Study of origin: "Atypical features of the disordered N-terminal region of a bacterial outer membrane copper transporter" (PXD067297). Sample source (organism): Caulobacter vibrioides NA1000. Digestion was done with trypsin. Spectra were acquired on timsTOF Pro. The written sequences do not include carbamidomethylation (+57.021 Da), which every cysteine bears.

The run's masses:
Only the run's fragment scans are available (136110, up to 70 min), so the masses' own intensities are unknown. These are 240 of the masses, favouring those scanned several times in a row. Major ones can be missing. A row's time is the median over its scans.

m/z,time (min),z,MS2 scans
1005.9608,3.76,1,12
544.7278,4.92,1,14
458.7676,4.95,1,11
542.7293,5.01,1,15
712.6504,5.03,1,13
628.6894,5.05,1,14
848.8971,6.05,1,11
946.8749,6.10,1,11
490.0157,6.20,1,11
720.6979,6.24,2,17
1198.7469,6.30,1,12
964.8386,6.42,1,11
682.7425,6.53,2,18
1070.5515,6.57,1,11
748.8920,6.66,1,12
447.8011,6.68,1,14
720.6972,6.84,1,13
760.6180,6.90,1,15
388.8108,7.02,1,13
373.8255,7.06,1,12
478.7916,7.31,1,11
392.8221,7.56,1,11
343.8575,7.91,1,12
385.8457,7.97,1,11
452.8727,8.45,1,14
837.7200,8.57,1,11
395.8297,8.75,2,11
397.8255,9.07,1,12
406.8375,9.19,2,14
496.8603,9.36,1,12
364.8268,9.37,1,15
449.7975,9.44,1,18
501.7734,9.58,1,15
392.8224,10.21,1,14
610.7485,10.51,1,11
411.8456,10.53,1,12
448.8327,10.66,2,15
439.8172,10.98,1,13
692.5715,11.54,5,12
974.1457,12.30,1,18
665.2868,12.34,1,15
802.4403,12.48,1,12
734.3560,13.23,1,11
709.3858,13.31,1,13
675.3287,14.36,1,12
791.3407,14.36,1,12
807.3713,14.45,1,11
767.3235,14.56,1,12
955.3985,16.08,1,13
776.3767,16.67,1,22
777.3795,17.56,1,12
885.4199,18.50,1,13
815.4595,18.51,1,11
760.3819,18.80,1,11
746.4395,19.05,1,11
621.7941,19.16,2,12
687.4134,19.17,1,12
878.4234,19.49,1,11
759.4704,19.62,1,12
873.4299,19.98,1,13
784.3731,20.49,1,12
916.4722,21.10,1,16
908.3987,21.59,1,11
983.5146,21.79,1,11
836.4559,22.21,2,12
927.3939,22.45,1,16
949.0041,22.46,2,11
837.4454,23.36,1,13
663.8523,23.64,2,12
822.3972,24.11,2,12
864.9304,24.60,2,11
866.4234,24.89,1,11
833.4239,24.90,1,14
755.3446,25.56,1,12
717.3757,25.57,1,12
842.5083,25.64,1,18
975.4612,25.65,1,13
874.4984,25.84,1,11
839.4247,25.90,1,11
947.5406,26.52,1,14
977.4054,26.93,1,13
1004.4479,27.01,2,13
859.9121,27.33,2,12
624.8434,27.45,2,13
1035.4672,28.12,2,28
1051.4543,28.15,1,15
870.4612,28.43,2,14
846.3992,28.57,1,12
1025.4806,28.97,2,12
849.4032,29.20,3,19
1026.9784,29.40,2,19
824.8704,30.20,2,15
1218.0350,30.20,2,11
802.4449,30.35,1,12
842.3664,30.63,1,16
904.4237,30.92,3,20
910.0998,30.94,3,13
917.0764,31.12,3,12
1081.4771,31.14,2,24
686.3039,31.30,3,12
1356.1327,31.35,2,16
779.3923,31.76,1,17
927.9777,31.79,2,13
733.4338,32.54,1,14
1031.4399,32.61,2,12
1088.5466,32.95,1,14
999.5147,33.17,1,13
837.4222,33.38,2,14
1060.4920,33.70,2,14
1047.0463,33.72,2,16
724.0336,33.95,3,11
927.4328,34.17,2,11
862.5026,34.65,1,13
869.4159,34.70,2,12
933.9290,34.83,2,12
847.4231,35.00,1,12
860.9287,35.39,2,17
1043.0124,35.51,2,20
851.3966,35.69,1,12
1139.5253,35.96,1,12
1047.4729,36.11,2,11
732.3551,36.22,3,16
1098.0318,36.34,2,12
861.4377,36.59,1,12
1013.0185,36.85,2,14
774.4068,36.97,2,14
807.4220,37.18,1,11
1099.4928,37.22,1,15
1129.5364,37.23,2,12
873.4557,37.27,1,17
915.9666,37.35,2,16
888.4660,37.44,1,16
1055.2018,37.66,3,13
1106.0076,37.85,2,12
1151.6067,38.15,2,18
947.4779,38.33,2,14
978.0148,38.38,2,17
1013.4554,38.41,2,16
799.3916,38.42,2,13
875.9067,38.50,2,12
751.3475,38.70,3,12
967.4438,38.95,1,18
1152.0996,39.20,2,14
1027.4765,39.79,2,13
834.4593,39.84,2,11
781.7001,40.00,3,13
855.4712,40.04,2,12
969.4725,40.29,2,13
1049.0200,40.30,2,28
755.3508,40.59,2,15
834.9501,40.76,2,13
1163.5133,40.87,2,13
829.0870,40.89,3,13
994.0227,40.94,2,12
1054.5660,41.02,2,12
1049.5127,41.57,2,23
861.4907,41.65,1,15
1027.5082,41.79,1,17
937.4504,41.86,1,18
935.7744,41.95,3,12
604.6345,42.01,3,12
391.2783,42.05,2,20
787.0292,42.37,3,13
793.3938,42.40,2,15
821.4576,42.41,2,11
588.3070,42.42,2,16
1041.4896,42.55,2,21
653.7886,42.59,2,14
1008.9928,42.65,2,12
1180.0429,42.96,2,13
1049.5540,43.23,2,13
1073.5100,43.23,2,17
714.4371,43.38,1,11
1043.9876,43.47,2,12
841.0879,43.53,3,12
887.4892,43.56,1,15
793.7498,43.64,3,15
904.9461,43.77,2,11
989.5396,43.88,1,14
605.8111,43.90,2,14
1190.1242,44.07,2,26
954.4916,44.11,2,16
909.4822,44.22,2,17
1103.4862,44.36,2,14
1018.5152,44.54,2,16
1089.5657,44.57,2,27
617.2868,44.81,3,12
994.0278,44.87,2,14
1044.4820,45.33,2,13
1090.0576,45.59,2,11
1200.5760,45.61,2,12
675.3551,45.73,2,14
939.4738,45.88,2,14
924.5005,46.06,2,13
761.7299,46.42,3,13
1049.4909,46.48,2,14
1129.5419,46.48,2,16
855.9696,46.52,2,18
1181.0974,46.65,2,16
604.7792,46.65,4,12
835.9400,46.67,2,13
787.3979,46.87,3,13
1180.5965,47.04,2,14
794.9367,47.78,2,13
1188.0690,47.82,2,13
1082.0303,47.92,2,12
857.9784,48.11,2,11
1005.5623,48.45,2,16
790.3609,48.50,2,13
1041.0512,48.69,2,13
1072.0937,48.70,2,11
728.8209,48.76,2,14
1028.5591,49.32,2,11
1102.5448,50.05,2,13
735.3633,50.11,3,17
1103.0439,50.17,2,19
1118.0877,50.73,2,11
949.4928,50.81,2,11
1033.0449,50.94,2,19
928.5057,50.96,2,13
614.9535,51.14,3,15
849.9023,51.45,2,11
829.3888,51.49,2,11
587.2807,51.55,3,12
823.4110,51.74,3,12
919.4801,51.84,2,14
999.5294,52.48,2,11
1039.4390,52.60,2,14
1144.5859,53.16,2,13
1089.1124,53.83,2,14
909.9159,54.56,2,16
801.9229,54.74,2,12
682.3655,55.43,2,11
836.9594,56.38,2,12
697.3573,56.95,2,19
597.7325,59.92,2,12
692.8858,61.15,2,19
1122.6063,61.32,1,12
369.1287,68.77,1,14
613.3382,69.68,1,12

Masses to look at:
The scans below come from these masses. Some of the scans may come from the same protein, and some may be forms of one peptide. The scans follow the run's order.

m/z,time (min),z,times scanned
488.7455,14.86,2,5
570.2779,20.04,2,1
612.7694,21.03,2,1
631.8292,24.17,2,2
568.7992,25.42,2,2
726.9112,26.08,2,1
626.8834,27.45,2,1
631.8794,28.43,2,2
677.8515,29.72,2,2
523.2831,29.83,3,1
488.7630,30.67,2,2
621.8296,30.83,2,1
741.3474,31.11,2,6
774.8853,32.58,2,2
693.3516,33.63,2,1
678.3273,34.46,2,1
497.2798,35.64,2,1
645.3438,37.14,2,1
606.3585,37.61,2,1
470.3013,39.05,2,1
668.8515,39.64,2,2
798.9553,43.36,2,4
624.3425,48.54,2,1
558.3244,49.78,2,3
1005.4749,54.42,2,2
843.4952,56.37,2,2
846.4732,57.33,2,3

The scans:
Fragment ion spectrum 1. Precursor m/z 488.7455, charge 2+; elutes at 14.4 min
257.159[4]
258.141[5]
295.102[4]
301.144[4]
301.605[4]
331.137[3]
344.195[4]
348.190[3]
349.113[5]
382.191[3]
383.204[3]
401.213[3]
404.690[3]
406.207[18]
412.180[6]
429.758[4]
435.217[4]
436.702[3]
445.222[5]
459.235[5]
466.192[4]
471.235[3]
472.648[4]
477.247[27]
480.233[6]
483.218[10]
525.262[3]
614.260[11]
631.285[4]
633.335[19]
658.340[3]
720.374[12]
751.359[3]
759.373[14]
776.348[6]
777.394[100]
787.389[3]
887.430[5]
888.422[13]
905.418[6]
Annotation:
y8: 777.39
y4: 477.25
y6: 633.34
y3: 406.21
y8-H2O: 759.37
y9-NH3: 888.42
y7: 720.37
b6-NH3: 483.22
parent-NH3 2+: 480.23
y2-NH3: 258.14
y9-H2O: 887.43
y4-H2O: 459.24
y2-H2O: 257.16
Proposed peptide: AQGSGVAMQK, probability 99%

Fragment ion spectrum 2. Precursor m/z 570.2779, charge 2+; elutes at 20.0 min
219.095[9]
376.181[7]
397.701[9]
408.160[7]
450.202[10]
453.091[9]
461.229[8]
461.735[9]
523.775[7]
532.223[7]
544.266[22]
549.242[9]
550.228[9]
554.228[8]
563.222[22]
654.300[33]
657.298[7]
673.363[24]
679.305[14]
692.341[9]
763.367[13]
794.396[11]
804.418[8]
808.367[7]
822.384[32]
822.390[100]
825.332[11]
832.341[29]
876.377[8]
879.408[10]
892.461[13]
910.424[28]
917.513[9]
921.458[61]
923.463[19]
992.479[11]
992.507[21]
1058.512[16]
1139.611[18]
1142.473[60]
Annotation:
b8: 822.39
b9: 921.46
b6: 654.30
b10: 992.51
a8: 794.40
y2: 219.10
b9 2+: 461.23
b7 2+: 376.18
Proposed peptide: LTAHCAPAVAE, probability 98%

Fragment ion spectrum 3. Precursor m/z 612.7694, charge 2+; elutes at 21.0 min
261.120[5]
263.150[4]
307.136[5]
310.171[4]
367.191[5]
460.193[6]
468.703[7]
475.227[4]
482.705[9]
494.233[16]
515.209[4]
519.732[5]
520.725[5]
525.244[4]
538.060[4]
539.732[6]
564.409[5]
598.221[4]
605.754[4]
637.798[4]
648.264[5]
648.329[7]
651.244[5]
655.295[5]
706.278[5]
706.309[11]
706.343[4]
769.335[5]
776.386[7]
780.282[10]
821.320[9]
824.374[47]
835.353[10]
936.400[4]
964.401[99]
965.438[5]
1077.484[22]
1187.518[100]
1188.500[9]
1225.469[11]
Annotation:
b9: 964.40
b10: 1077.48
b5: 494.23
b7: 706.31
b8: 835.35
b9 2+: 482.71
a9: 936.40
Proposed peptide: AIGHDPDEEIE, probability 98%

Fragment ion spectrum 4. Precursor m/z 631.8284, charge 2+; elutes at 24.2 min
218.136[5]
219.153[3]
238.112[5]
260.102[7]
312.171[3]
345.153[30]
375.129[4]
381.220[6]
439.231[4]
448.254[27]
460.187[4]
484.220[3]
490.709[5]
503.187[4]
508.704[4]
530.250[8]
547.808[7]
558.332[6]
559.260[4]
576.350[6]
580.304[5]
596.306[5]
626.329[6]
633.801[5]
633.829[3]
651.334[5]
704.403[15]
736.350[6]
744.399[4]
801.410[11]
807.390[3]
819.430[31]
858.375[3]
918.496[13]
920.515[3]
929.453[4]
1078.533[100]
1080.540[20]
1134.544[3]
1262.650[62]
Annotation:
y9: 1078.53
parent: 1262.65
y7: 819.43
b3: 345.15
y4: 448.25
y6: 704.40
y8: 918.50
y7-H2O: 801.41
int(CV): 260.10
y5: 576.35
y10 2+: 596.31
int(CVDQ): 503.19
int(CVD): 375.13
b5: 559.26
Proposed peptide: ALCVDQKPFGK, probability 99%

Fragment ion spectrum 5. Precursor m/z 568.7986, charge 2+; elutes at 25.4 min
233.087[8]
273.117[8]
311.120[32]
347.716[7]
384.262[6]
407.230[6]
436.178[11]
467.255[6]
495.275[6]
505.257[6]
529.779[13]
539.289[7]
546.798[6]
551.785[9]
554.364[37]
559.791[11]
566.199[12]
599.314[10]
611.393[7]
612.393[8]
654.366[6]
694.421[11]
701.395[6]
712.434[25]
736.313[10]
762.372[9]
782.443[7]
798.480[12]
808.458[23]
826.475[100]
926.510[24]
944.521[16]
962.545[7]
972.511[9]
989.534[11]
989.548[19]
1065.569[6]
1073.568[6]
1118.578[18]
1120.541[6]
Annotation:
b9: 826.48
b6: 554.36
y2: 311.12
b8: 712.43
b9-H2O: 808.46
b10: 989.55
y5-NH3: 566.20
a9: 798.48
b8-H2O: 694.42
parent-H2O 2+: 559.79
y7-NH3: 736.31
b10-NH3: 972.51
int(GTN): 273.12
b7: 611.39
b8-H2O 2+: 347.72
b10 2+: 495.28
b4: 384.26
Proposed peptide: KVGVGLGTNYE, probability 99%

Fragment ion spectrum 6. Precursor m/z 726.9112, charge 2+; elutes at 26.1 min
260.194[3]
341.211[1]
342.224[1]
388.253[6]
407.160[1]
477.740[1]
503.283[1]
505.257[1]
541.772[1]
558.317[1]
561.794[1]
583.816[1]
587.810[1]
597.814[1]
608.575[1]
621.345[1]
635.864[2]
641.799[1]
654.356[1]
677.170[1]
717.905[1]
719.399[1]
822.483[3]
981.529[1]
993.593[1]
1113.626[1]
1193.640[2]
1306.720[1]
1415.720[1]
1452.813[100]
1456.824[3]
Annotation:
parent: 1452.81
y4: 388.25
b7: 822.48
y2: 260.19
b11: 1193.64
b12: 1306.72
parent-H2O 2+: 717.91
b10 2+: 561.79
y5: 503.28
y9-H2O: 981.53
Proposed peptide: VLQLRPDQDGALK, probability 90%

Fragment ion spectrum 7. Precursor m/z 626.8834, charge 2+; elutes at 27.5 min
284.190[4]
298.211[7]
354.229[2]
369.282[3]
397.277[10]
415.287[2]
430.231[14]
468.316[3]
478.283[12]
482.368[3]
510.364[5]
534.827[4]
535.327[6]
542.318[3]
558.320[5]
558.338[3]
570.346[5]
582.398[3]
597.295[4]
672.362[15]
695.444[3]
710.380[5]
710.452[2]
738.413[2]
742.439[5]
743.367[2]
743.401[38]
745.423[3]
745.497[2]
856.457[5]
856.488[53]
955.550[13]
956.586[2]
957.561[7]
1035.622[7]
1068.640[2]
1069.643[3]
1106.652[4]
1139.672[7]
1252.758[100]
Annotation:
parent: 1252.76
y8: 856.49
y7: 743.40
y6: 672.36
y4: 430.23
y9: 955.55
y9 2+: 478.28
b4: 397.28
b3: 298.21
y11: 1139.67
b10: 1035.62
b5: 510.36
y5: 558.32
y11 2+: 570.35
y10 2+: 534.83
b11: 1106.65
a4: 369.28
a5: 482.37
y10 isotope: 1069.64
b7: 695.44
y10: 1068.64
Proposed peptide: IALVLANKPDAK, probability 99%

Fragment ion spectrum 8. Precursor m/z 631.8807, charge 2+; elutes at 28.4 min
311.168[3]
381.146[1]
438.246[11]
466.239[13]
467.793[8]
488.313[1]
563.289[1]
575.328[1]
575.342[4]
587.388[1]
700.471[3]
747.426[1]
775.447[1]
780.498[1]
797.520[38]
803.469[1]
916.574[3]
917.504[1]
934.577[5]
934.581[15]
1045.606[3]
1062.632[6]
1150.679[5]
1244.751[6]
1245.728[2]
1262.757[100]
Annotation:
parent: 1262.76
y7: 797.52
y8: 934.58
b4: 466.24
a4: 438.25
y8 2+: 467.79
y9: 1062.63
y10 2+: 575.34
b3-H2O: 311.17
y9-NH3: 1045.61
y8-H2O: 916.57
y6: 700.47
b5: 563.29
y4: 488.31
y7-NH3: 780.50
y5: 587.39
b7: 775.45
Proposed peptide: LSQHPLVTIVR, probability 99%

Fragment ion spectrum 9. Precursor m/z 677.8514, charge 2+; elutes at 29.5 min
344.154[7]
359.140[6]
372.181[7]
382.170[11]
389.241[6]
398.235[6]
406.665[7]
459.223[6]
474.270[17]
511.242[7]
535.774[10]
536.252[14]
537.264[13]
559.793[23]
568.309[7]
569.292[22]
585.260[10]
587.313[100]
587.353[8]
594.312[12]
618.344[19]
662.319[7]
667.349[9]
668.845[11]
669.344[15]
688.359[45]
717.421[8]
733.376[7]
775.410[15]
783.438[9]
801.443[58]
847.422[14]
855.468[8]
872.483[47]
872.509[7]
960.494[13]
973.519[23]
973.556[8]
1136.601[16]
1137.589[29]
Annotation:
y5: 587.31
y7: 801.44
y8: 872.48
y6: 688.36
y9: 973.52
y10-H2O 2+: 559.79
y10: 1136.60
parent-NH3 2+: 669.34
b8-H2O: 847.42
b5-H2O: 536.25
b3: 382.17
parent-H2O 2+: 668.85
b6: 667.35
y7-H2O: 783.44
y8-NH3: 855.47
int(SQQ): 344.15
Proposed peptide: AFYTALTPSQQK, probability 99%

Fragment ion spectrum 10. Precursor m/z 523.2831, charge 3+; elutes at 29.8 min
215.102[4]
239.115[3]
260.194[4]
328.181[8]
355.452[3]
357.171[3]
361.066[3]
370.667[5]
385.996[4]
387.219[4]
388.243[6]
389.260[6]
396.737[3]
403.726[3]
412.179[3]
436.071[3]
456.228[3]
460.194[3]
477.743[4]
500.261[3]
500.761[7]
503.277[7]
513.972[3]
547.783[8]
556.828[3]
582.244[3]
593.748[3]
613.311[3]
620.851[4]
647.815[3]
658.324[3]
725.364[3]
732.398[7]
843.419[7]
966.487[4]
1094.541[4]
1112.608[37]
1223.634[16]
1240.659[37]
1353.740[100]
Annotation:
y12: 1353.74
y10: 1112.61
y11: 1240.66
y11-NH3: 1223.63
b3: 328.18
y8: 843.42
y5: 503.28
b2: 215.10
y2: 260.19
y9 2+: 500.26
Proposed peptide: DVLQLRPDQDGALK, probability 99%

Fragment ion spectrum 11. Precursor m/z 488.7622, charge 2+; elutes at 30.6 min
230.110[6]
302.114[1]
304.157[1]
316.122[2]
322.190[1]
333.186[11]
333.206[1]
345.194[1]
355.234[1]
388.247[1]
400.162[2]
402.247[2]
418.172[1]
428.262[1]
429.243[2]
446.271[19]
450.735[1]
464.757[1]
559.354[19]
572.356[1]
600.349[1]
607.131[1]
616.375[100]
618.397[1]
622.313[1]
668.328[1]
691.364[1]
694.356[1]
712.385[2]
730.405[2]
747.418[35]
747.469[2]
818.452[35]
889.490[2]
Annotation:
y6: 616.38
y7: 747.42
y8: 818.45
y5: 559.35
y4: 446.27
y3: 333.19
b3: 230.11
b5-H2O: 400.16
y9: 889.49
y4-NH3: 429.24
y4-H2O: 428.26
b5: 418.17
Proposed peptide: SAAMGLLTGR, probability 99%

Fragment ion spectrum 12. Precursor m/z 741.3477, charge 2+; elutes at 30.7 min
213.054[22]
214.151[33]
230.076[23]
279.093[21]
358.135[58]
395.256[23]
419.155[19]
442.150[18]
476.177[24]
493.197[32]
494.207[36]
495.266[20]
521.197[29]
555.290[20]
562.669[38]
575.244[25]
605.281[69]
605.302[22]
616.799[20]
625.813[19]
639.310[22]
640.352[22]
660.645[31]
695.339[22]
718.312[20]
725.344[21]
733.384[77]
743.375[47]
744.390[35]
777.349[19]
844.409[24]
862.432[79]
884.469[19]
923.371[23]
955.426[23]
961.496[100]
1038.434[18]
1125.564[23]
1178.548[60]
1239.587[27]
Annotation:
y9: 961.50
y8: 862.43
y7: 733.38
b11: 1178.55
b4: 358.14
b5: 521.20
y11: 1239.59
b12 2+: 639.31
Proposed peptide: GANDYVEKPFGVGE, probability 99%

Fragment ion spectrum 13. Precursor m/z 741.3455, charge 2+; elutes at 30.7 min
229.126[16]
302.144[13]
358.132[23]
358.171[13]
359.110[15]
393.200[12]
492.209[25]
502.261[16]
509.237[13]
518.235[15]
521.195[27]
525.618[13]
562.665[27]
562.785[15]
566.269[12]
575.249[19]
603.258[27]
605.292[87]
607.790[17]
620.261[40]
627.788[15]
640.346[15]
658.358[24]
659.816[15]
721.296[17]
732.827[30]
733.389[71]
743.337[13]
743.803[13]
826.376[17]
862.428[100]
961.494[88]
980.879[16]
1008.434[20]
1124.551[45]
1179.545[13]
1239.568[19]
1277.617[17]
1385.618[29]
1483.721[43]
Same precursor as scan 12 and at about the same time. The peaks in common include that scan's b4, b5, y7, y8, y9 and y11.
Annotation:
y8: 862.43
y9: 961.49
y6: 605.29
y7: 733.39
y10: 1124.55
b6: 620.26
parent-NH3 2+: 732.83
b5: 521.20
int(NDYV): 492.21
b4: 358.13
y11: 1239.57
b12: 1277.62
int(EKPF): 502.26
y10 2+: 562.79
Proposed peptide: GANDYVEKPFGVGE, probability 99%

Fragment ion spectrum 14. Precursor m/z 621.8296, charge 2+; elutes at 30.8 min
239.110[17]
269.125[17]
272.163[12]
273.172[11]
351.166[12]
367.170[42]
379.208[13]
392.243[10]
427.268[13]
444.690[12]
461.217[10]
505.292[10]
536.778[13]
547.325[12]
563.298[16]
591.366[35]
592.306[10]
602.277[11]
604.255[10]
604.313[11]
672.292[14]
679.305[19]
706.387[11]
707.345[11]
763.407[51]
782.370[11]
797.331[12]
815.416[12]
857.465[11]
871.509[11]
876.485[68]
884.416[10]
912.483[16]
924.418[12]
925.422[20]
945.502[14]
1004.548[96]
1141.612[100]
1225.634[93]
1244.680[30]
Annotation:
y10: 1141.61
y9: 1004.55
y8: 876.49
y7: 763.41
b3: 367.17
y5: 591.37
b2: 239.11
y4-NH3: 427.27
int(HQL): 379.21
y6: 706.39
Proposed peptide: THQLGDFIGVR, probability 99%

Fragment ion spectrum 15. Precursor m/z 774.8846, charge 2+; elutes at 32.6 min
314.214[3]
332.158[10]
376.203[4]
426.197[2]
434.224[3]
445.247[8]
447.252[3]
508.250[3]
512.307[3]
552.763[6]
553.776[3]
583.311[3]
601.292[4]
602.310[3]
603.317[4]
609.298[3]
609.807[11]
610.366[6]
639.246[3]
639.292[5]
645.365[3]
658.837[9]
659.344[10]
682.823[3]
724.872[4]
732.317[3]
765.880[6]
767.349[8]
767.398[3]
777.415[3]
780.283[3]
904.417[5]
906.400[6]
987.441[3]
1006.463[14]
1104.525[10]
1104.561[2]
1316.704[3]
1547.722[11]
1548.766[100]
Annotation:
parent: 1548.77
b3: 332.16
y11 2+ isotope: 659.34
y9: 1104.53
y11 2+: 658.84
b4: 445.25
y6: 767.35
parent-H2O 2+: 765.88
y9 2+: 552.76
y5: 639.29
y7: 904.42
y3-NH3: 376.20
y11: 1316.70
y4: 508.25
y10 2+: 609.30
b6: 645.37
y8-H2O: 987.44
Proposed peptide: TMVIVTHQMDFAR, probability 99%

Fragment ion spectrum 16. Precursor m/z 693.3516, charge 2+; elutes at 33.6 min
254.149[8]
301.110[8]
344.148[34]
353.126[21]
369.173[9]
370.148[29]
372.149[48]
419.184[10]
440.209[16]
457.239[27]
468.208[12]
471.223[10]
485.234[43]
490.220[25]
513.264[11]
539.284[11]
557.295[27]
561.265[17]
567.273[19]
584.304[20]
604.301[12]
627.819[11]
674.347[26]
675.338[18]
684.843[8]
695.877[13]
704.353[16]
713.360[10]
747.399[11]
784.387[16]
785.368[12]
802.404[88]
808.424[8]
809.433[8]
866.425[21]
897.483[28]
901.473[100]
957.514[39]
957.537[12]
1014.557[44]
Annotation:
y8: 901.47
y7: 802.40
b4: 372.15
y9: 1014.56
b5: 485.23
a5: 457.24
y6: 674.35
y4: 490.22
b6: 584.30
b6-NH3: 567.27
y5: 561.27
y7-H2O: 784.39
b5-NH3: 468.21
y7-NH3: 785.37
y3: 419.18
b3: 301.11
b8-NH3 isotope: 809.43
b8-NH3: 808.42
parent-NH3 2+: 684.84
Proposed peptide: ADNALVQLAADER, probability 99%

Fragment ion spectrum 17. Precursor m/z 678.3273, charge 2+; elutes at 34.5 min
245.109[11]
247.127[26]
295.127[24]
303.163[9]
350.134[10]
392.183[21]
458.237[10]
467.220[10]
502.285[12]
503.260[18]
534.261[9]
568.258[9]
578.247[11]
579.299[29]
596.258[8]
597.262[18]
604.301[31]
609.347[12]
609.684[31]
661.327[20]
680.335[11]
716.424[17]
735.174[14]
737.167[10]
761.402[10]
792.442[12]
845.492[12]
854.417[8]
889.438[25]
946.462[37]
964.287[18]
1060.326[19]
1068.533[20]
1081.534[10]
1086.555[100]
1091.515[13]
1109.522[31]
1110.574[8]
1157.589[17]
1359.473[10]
Annotation:
b10: 946.46
b6: 604.30
b11: 1109.52
y2: 247.13
b9: 889.44
y3-H2O: 392.18
b7: 661.33
b5: 503.26
b11-H2O: 1091.52
y5-H2O: 578.25
y4: 467.22
int(EGY): 350.13
a11: 1081.53
y5: 596.26
Proposed peptide: FAGQVTGVEGYVE, probability 99%

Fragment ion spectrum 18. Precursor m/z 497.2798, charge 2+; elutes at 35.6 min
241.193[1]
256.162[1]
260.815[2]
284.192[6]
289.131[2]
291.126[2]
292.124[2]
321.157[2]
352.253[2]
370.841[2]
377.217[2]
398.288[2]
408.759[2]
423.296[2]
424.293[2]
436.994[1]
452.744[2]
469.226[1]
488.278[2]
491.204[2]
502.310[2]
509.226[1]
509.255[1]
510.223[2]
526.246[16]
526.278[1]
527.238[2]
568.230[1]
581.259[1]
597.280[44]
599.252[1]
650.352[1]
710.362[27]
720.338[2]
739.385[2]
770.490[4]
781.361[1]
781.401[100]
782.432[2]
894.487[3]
Annotation:
y7: 781.40
y5: 597.28
y6: 710.36
y4: 526.25
b3: 284.19
y8: 894.49
y2-NH3: 289.13
parent-H2O 2+: 488.28
y4-NH3: 509.23
y3: 469.23
Proposed peptide: VIALAGYMR, probability 99%

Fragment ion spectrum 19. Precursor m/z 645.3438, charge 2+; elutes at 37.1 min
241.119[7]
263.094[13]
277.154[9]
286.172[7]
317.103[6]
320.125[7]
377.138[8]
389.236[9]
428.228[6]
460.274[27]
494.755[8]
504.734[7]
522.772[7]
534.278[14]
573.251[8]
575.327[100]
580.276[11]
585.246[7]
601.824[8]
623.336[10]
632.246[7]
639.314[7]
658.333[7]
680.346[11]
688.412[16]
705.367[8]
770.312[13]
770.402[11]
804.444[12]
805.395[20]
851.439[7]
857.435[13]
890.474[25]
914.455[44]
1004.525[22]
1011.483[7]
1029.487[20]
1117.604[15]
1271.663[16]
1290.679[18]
Annotation:
y5: 575.33
y8: 890.47
y9: 1004.53
y6: 688.41
y10: 1117.60
b6-NH3: 585.25
b9-H2O: 851.44
b3: 286.17
Proposed peptide: TAINSDLPGFVR, probability 90%

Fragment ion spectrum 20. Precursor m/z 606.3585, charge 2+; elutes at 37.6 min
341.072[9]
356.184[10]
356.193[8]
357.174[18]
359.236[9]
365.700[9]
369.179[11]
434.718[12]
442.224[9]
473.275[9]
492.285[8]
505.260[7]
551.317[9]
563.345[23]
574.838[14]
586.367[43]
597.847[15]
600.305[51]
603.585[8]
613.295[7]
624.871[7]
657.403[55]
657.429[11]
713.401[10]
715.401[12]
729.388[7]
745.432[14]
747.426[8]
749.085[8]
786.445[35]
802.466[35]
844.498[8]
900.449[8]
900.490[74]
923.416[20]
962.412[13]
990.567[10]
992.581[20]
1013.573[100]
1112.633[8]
Annotation:
y9: 1013.57
y8: 900.49
y6: 657.40
y5: 586.37
y7: 786.45
int(INQ(+0.98)): 357.17
parent-NH3 2+: 597.85
y4: 473.28
y3: 359.24
y10: 1112.63
Proposed peptide: VVINQ(+0.98)AINALR, probability 98%

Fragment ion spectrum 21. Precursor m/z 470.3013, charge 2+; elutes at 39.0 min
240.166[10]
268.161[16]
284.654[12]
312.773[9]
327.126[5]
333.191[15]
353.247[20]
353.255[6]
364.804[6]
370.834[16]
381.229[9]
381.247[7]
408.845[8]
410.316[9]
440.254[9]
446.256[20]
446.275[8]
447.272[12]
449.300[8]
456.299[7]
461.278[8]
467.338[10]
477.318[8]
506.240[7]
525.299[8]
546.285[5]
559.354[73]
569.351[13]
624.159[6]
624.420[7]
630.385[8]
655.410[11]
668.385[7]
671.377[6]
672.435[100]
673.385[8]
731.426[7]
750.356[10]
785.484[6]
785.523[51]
Annotation:
y6: 672.44
y5: 559.35
y7: 785.52
b3: 268.16
y3: 333.19
y6-NH3: 655.41
a3: 240.17
y4: 446.28
b4: 381.25
a4: 353.26
Proposed peptide: GPILILSAR, probability 99%

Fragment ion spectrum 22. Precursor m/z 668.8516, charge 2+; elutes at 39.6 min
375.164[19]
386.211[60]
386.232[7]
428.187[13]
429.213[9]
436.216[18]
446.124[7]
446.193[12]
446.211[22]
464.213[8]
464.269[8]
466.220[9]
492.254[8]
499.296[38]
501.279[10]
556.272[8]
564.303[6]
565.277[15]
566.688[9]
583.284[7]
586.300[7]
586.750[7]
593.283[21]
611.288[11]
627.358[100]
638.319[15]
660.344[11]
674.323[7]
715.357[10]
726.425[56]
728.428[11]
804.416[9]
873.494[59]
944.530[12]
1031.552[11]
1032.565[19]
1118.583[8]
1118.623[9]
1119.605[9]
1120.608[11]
Annotation:
y6: 627.36
y4: 386.21
y8: 873.49
y7: 726.43
y5: 499.30
b5-H2O: 446.21
b6-H2O: 593.28
b4-H2O: 375.16
a5: 436.22
y9: 944.53
y10: 1031.55
parent-NH3 2+: 660.34
b6: 611.29
y11: 1118.58
b5: 464.21
a6: 583.28
Proposed peptide: AFSSAFVQLPGGR, probability 99%

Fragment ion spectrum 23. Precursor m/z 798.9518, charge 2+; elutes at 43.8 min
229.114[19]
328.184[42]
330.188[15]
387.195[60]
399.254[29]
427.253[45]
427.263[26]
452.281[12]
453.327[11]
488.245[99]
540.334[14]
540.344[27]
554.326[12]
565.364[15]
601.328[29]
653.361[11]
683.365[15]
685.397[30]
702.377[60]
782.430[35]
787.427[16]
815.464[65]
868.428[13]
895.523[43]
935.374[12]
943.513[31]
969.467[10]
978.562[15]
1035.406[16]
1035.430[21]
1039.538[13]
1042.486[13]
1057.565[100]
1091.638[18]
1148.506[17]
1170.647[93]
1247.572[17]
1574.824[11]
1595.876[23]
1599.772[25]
Annotation:
y9: 1057.57
y4: 488.25
y10: 1170.65
y7: 815.46
y6: 702.38
y3: 387.20
b4: 427.25
b8: 895.52
b3: 328.18
b7: 782.43
y8: 943.51
y5: 601.33
b2: 229.11
b10-H2O: 1091.64
b9-H2O: 978.56
b5: 540.33
y9-H2O: 1039.54
Proposed peptide: IDVVINQITITPDR, probability 99%

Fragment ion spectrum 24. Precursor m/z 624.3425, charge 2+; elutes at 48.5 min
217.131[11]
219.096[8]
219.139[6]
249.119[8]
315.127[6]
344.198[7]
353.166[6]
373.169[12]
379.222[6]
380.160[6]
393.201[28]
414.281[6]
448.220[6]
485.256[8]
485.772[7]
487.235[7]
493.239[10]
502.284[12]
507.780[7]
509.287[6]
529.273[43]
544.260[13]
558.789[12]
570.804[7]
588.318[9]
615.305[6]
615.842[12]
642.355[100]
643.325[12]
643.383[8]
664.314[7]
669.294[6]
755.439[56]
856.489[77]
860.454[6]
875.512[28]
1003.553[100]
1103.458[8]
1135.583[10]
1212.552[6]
Annotation:
y6: 642.36
y9: 1003.55
y8: 856.49
y7: 755.44
y5: 529.27
b7: 875.51
y9 2+: 502.28
parent-NH3 2+: 615.84
y10-H2O 2+: 558.79
y4: 373.17
b4: 493.24
b5-H2O: 588.32
y2: 219.10
b10-H2O 2+: 570.80
int(MFT): 380.16
Proposed peptide: LMFTILRPGEA, probability 99%

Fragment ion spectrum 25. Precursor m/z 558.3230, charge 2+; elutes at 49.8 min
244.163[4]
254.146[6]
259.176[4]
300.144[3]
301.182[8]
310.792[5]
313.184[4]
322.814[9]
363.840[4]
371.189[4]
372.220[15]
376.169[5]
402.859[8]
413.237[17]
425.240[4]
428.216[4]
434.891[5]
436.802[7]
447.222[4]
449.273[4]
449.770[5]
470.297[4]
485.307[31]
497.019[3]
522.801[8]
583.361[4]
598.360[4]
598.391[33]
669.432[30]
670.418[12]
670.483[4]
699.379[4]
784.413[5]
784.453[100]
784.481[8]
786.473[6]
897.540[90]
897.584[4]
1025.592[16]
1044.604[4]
Annotation:
y8: 784.45
y9: 897.54
y6: 598.39
y5: 485.31
y7: 669.43
int(IDAL): 413.24
y4: 372.22
y10 2+: 522.80
y3: 301.18
b4: 447.22
y9 2+: 449.27
y2: 244.16
y10: 1044.60
Proposed peptide: AFIDALLAGPK, probability 99%

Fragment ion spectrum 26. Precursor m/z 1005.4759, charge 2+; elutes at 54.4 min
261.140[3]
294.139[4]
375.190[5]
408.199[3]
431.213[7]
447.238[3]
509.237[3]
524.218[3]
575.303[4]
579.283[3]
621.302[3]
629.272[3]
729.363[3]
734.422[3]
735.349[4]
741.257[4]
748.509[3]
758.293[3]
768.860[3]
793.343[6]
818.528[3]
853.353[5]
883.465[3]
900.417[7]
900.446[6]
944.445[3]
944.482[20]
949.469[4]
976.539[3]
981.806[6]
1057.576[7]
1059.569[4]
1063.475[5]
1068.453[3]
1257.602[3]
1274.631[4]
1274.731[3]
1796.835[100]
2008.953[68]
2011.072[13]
Annotation:
y15: 1796.84
y8: 944.48
y9: 1057.58
b7: 793.34
y11: 1274.63
y11-NH3: 1257.60
b5: 621.30
y13 2+: 768.86
Proposed peptide: NVPYFDGCLPIEVMAER, probability 90%

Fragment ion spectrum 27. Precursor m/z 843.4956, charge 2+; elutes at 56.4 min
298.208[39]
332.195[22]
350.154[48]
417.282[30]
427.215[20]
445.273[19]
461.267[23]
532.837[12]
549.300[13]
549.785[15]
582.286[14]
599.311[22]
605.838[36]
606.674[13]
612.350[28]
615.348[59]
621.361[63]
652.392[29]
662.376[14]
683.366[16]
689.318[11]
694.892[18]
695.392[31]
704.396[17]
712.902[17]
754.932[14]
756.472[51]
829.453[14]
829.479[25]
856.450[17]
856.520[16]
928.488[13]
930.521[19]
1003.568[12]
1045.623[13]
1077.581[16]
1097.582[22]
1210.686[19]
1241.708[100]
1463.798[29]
Annotation:
y13: 1241.71
y13 2+: 621.36
y7: 615.35
b7: 756.47
b3: 298.21
y13-H2O 2+: 612.35
y9: 829.48
y5: 461.27
int(ALF): 332.20
b4: 445.27
y10: 930.52
y14 2+: 694.89
Proposed peptide: LALFPTLTLTPGGGISK, probability 85%

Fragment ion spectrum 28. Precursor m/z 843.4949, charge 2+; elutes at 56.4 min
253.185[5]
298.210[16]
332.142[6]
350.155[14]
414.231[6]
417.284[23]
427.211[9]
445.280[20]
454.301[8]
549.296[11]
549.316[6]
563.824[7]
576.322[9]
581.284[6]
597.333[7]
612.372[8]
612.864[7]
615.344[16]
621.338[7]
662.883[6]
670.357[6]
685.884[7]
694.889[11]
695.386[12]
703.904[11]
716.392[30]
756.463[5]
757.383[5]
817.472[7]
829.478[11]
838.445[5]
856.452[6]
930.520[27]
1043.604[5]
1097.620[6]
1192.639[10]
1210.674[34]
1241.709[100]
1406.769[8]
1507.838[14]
Same precursor as scan 27 and at about the same time. Recurring here: that scan's b3, b4, b7, y7, y9, y10, y13 and y14 2+.
Annotation:
y13: 1241.71
y8: 716.39
y10: 930.52
a4: 417.28
b4: 445.28
y7: 615.34
b3: 298.21
y14 2+ isotope: 695.39
y14 2+: 694.89
y9: 829.48
y14-H2O 2+: 685.88
y12-H2O 2+: 563.82
y7-H2O: 597.33
b7: 756.46
y11: 1043.60
Proposed peptide: LALFPTLTLTPGGGISK, probability 90%

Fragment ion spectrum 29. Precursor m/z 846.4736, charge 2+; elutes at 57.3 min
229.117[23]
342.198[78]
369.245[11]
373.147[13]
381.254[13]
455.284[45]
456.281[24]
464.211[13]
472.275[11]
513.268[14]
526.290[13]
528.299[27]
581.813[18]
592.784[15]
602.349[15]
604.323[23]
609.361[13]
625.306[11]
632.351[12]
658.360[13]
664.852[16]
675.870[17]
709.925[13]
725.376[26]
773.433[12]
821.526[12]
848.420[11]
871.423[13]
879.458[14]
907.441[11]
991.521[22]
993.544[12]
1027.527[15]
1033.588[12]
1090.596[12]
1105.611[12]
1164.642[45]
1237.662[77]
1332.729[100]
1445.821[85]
Annotation:
b12: 1332.73
b13: 1445.82
b3: 342.20
y11: 1237.66
b10: 1164.64
b4: 455.28
y5: 528.30
b2: 229.12
y12 2+: 675.87
y9: 1027.53
b12-NH3 2+: 658.36
y8: 871.42
b7: 821.53
b9: 1033.59
Proposed peptide: DLILPLRPDMPALVE, probability 99%

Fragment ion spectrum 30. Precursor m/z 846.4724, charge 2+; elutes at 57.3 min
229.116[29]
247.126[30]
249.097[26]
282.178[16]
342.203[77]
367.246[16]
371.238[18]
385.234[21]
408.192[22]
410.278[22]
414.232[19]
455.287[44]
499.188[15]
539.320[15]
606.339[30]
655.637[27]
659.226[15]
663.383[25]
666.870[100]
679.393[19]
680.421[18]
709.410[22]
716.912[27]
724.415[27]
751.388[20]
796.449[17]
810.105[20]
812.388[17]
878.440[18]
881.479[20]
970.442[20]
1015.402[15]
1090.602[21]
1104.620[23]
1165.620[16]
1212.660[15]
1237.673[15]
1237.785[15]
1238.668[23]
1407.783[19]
Annotation:
b12 2+: 666.87
b3: 342.20
b4: 455.29
y2: 247.13
b2: 229.12
y11 isotope: 1238.67
int(PLR): 367.25
y11: 1237.67
Proposed peptide: DLILPLRPDMPALVE, probability 35%

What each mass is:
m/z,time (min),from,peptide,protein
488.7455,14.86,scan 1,AQGSGVAMQK,Cystine-binding protein (A0A0H3C890)
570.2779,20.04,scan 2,LTAHCAPAVAE,"Ribonuclease, CafA family (A0A0H3C9R2)"
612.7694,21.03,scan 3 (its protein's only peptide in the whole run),AIGHDPDEEIE,tatC (rests on one peptide)
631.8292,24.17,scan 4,ALCVDQKPFGK,purN
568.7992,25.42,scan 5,KVGVGLGTNYE,Cystine-binding protein (A0A0H3C890)
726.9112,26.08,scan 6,VLQLRPDQDGALK,Amelogenin/CpxP-related protein (A0A0H3J1T3)
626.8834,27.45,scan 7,IALVLANKPDAK,purN
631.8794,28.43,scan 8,LSQHPLVTIVR,trmFO
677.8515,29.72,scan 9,AFYTALTPSQQK,Amelogenin/CpxP-related protein (A0A0H3J1T3)
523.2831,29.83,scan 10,DVLQLRPDQDGALK,Amelogenin/CpxP-related protein (A0A0H3J1T3)
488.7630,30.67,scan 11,SAAMGLLTGR,trmFO
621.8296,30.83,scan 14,THQLGDFIGVR,Acetyltransferase (A0A0H3CCY3)
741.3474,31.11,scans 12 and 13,GANDYVEKPFGVGE,kdpE
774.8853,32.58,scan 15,TMVIVTHQMDFAR,Cystine transport ATP-binding protein (A0A0H3C7I6)
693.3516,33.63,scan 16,ADNALVQLAADER,Outer membrane protein oprM (A0A0H3CB93)
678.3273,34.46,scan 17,FAGQVTGVEGYVE,trmFO
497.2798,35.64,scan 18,VIALAGYMR,purN
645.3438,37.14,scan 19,TAINSDLPGFVR,"Type IV secretory pathway, VirB10 channel protein (A0A0H3C993)"
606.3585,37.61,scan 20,VVINQ(+0.98)AINALR,Cystine-binding protein (A0A0H3C890)
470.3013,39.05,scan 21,GPILILSAR,kdpE
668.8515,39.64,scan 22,AFSSAFVQLPGGR,"Ribonuclease, CafA family (A0A0H3C9R2)"
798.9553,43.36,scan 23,IDVVINQITITPDR,Cystine-binding protein (A0A0H3C890)
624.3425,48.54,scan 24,LMFTILRPGEA,Acetyltransferase (A0A0H3CCY3)
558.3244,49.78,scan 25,AFIDALLAGPK,trmFO
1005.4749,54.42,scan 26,NVPYFDGCLPIEVMAER,trmFO
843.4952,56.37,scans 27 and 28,LALFPTLTLTPGGGISK,Outer membrane protein oprM (A0A0H3CB93)
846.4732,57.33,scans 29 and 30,DLILPLRPDMPALVE,"Ribonuclease, CafA family (A0A0H3C9R2)"

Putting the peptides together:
- Scans 1, 5, 20 and 23: 4 peptides of Cystine-binding protein (CCNA_01508, A0A0H3C890). These scans cover residues 99-112, 148-158, 217-226 and 232-242 of its 261 residues.
- Scans 2, 22 and 29: 3 peptides of Ribonuclease, CafA family (CCNA_02426, A0A0H3C9R2). These scans cover residues 60-87 and 307-317 of its 353 residues. Scan 30 may belong here too.
- Scans 4, 7 and 18: 3 peptides of Phosphoribosylglycinamide formyltransferase (purN, A0A0H3C8S7). These scans cover residues 34-45, 57-67 and 87-95 of its 193 residues.
- Scans 6, 9 and 10: 3 peptides of Amelogenin/CpxP-related protein (CCNA_03997, A0A0H3J1T3). These scans cover residues 88-101 and 164-175 of its 220 residues.
- Scans 8, 11, 17, 25 and 26: 5 peptides of Methylenetetrahydrofolate--tRNA-(uracil-5-)-methyltransferase TrmFO (trmFO, Q9A566). These scans cover residues 120-130, 224-234, 242-258 and 360-382 of its 474 residues.
- Scans 12, 13 and 21: 2 peptides of Two-component response regulator kdpE (kdpE, A0A0H3C8M3). These scans cover residues 77-85 and 98-111 of its 232 residues.
- Scans 14 and 24: 2 peptides of Acetyltransferase (CCNA_02731, A0A0H3CCY3). These scans cover residues 129-139 and 219-229 of its 229 residues.
- Scans 16, 27 and 28: 2 peptides of Outer membrane protein oprM (CCNA_03299, A0A0H3CB93). These scans cover residues 329-345 and 410-422 of its 503 residues.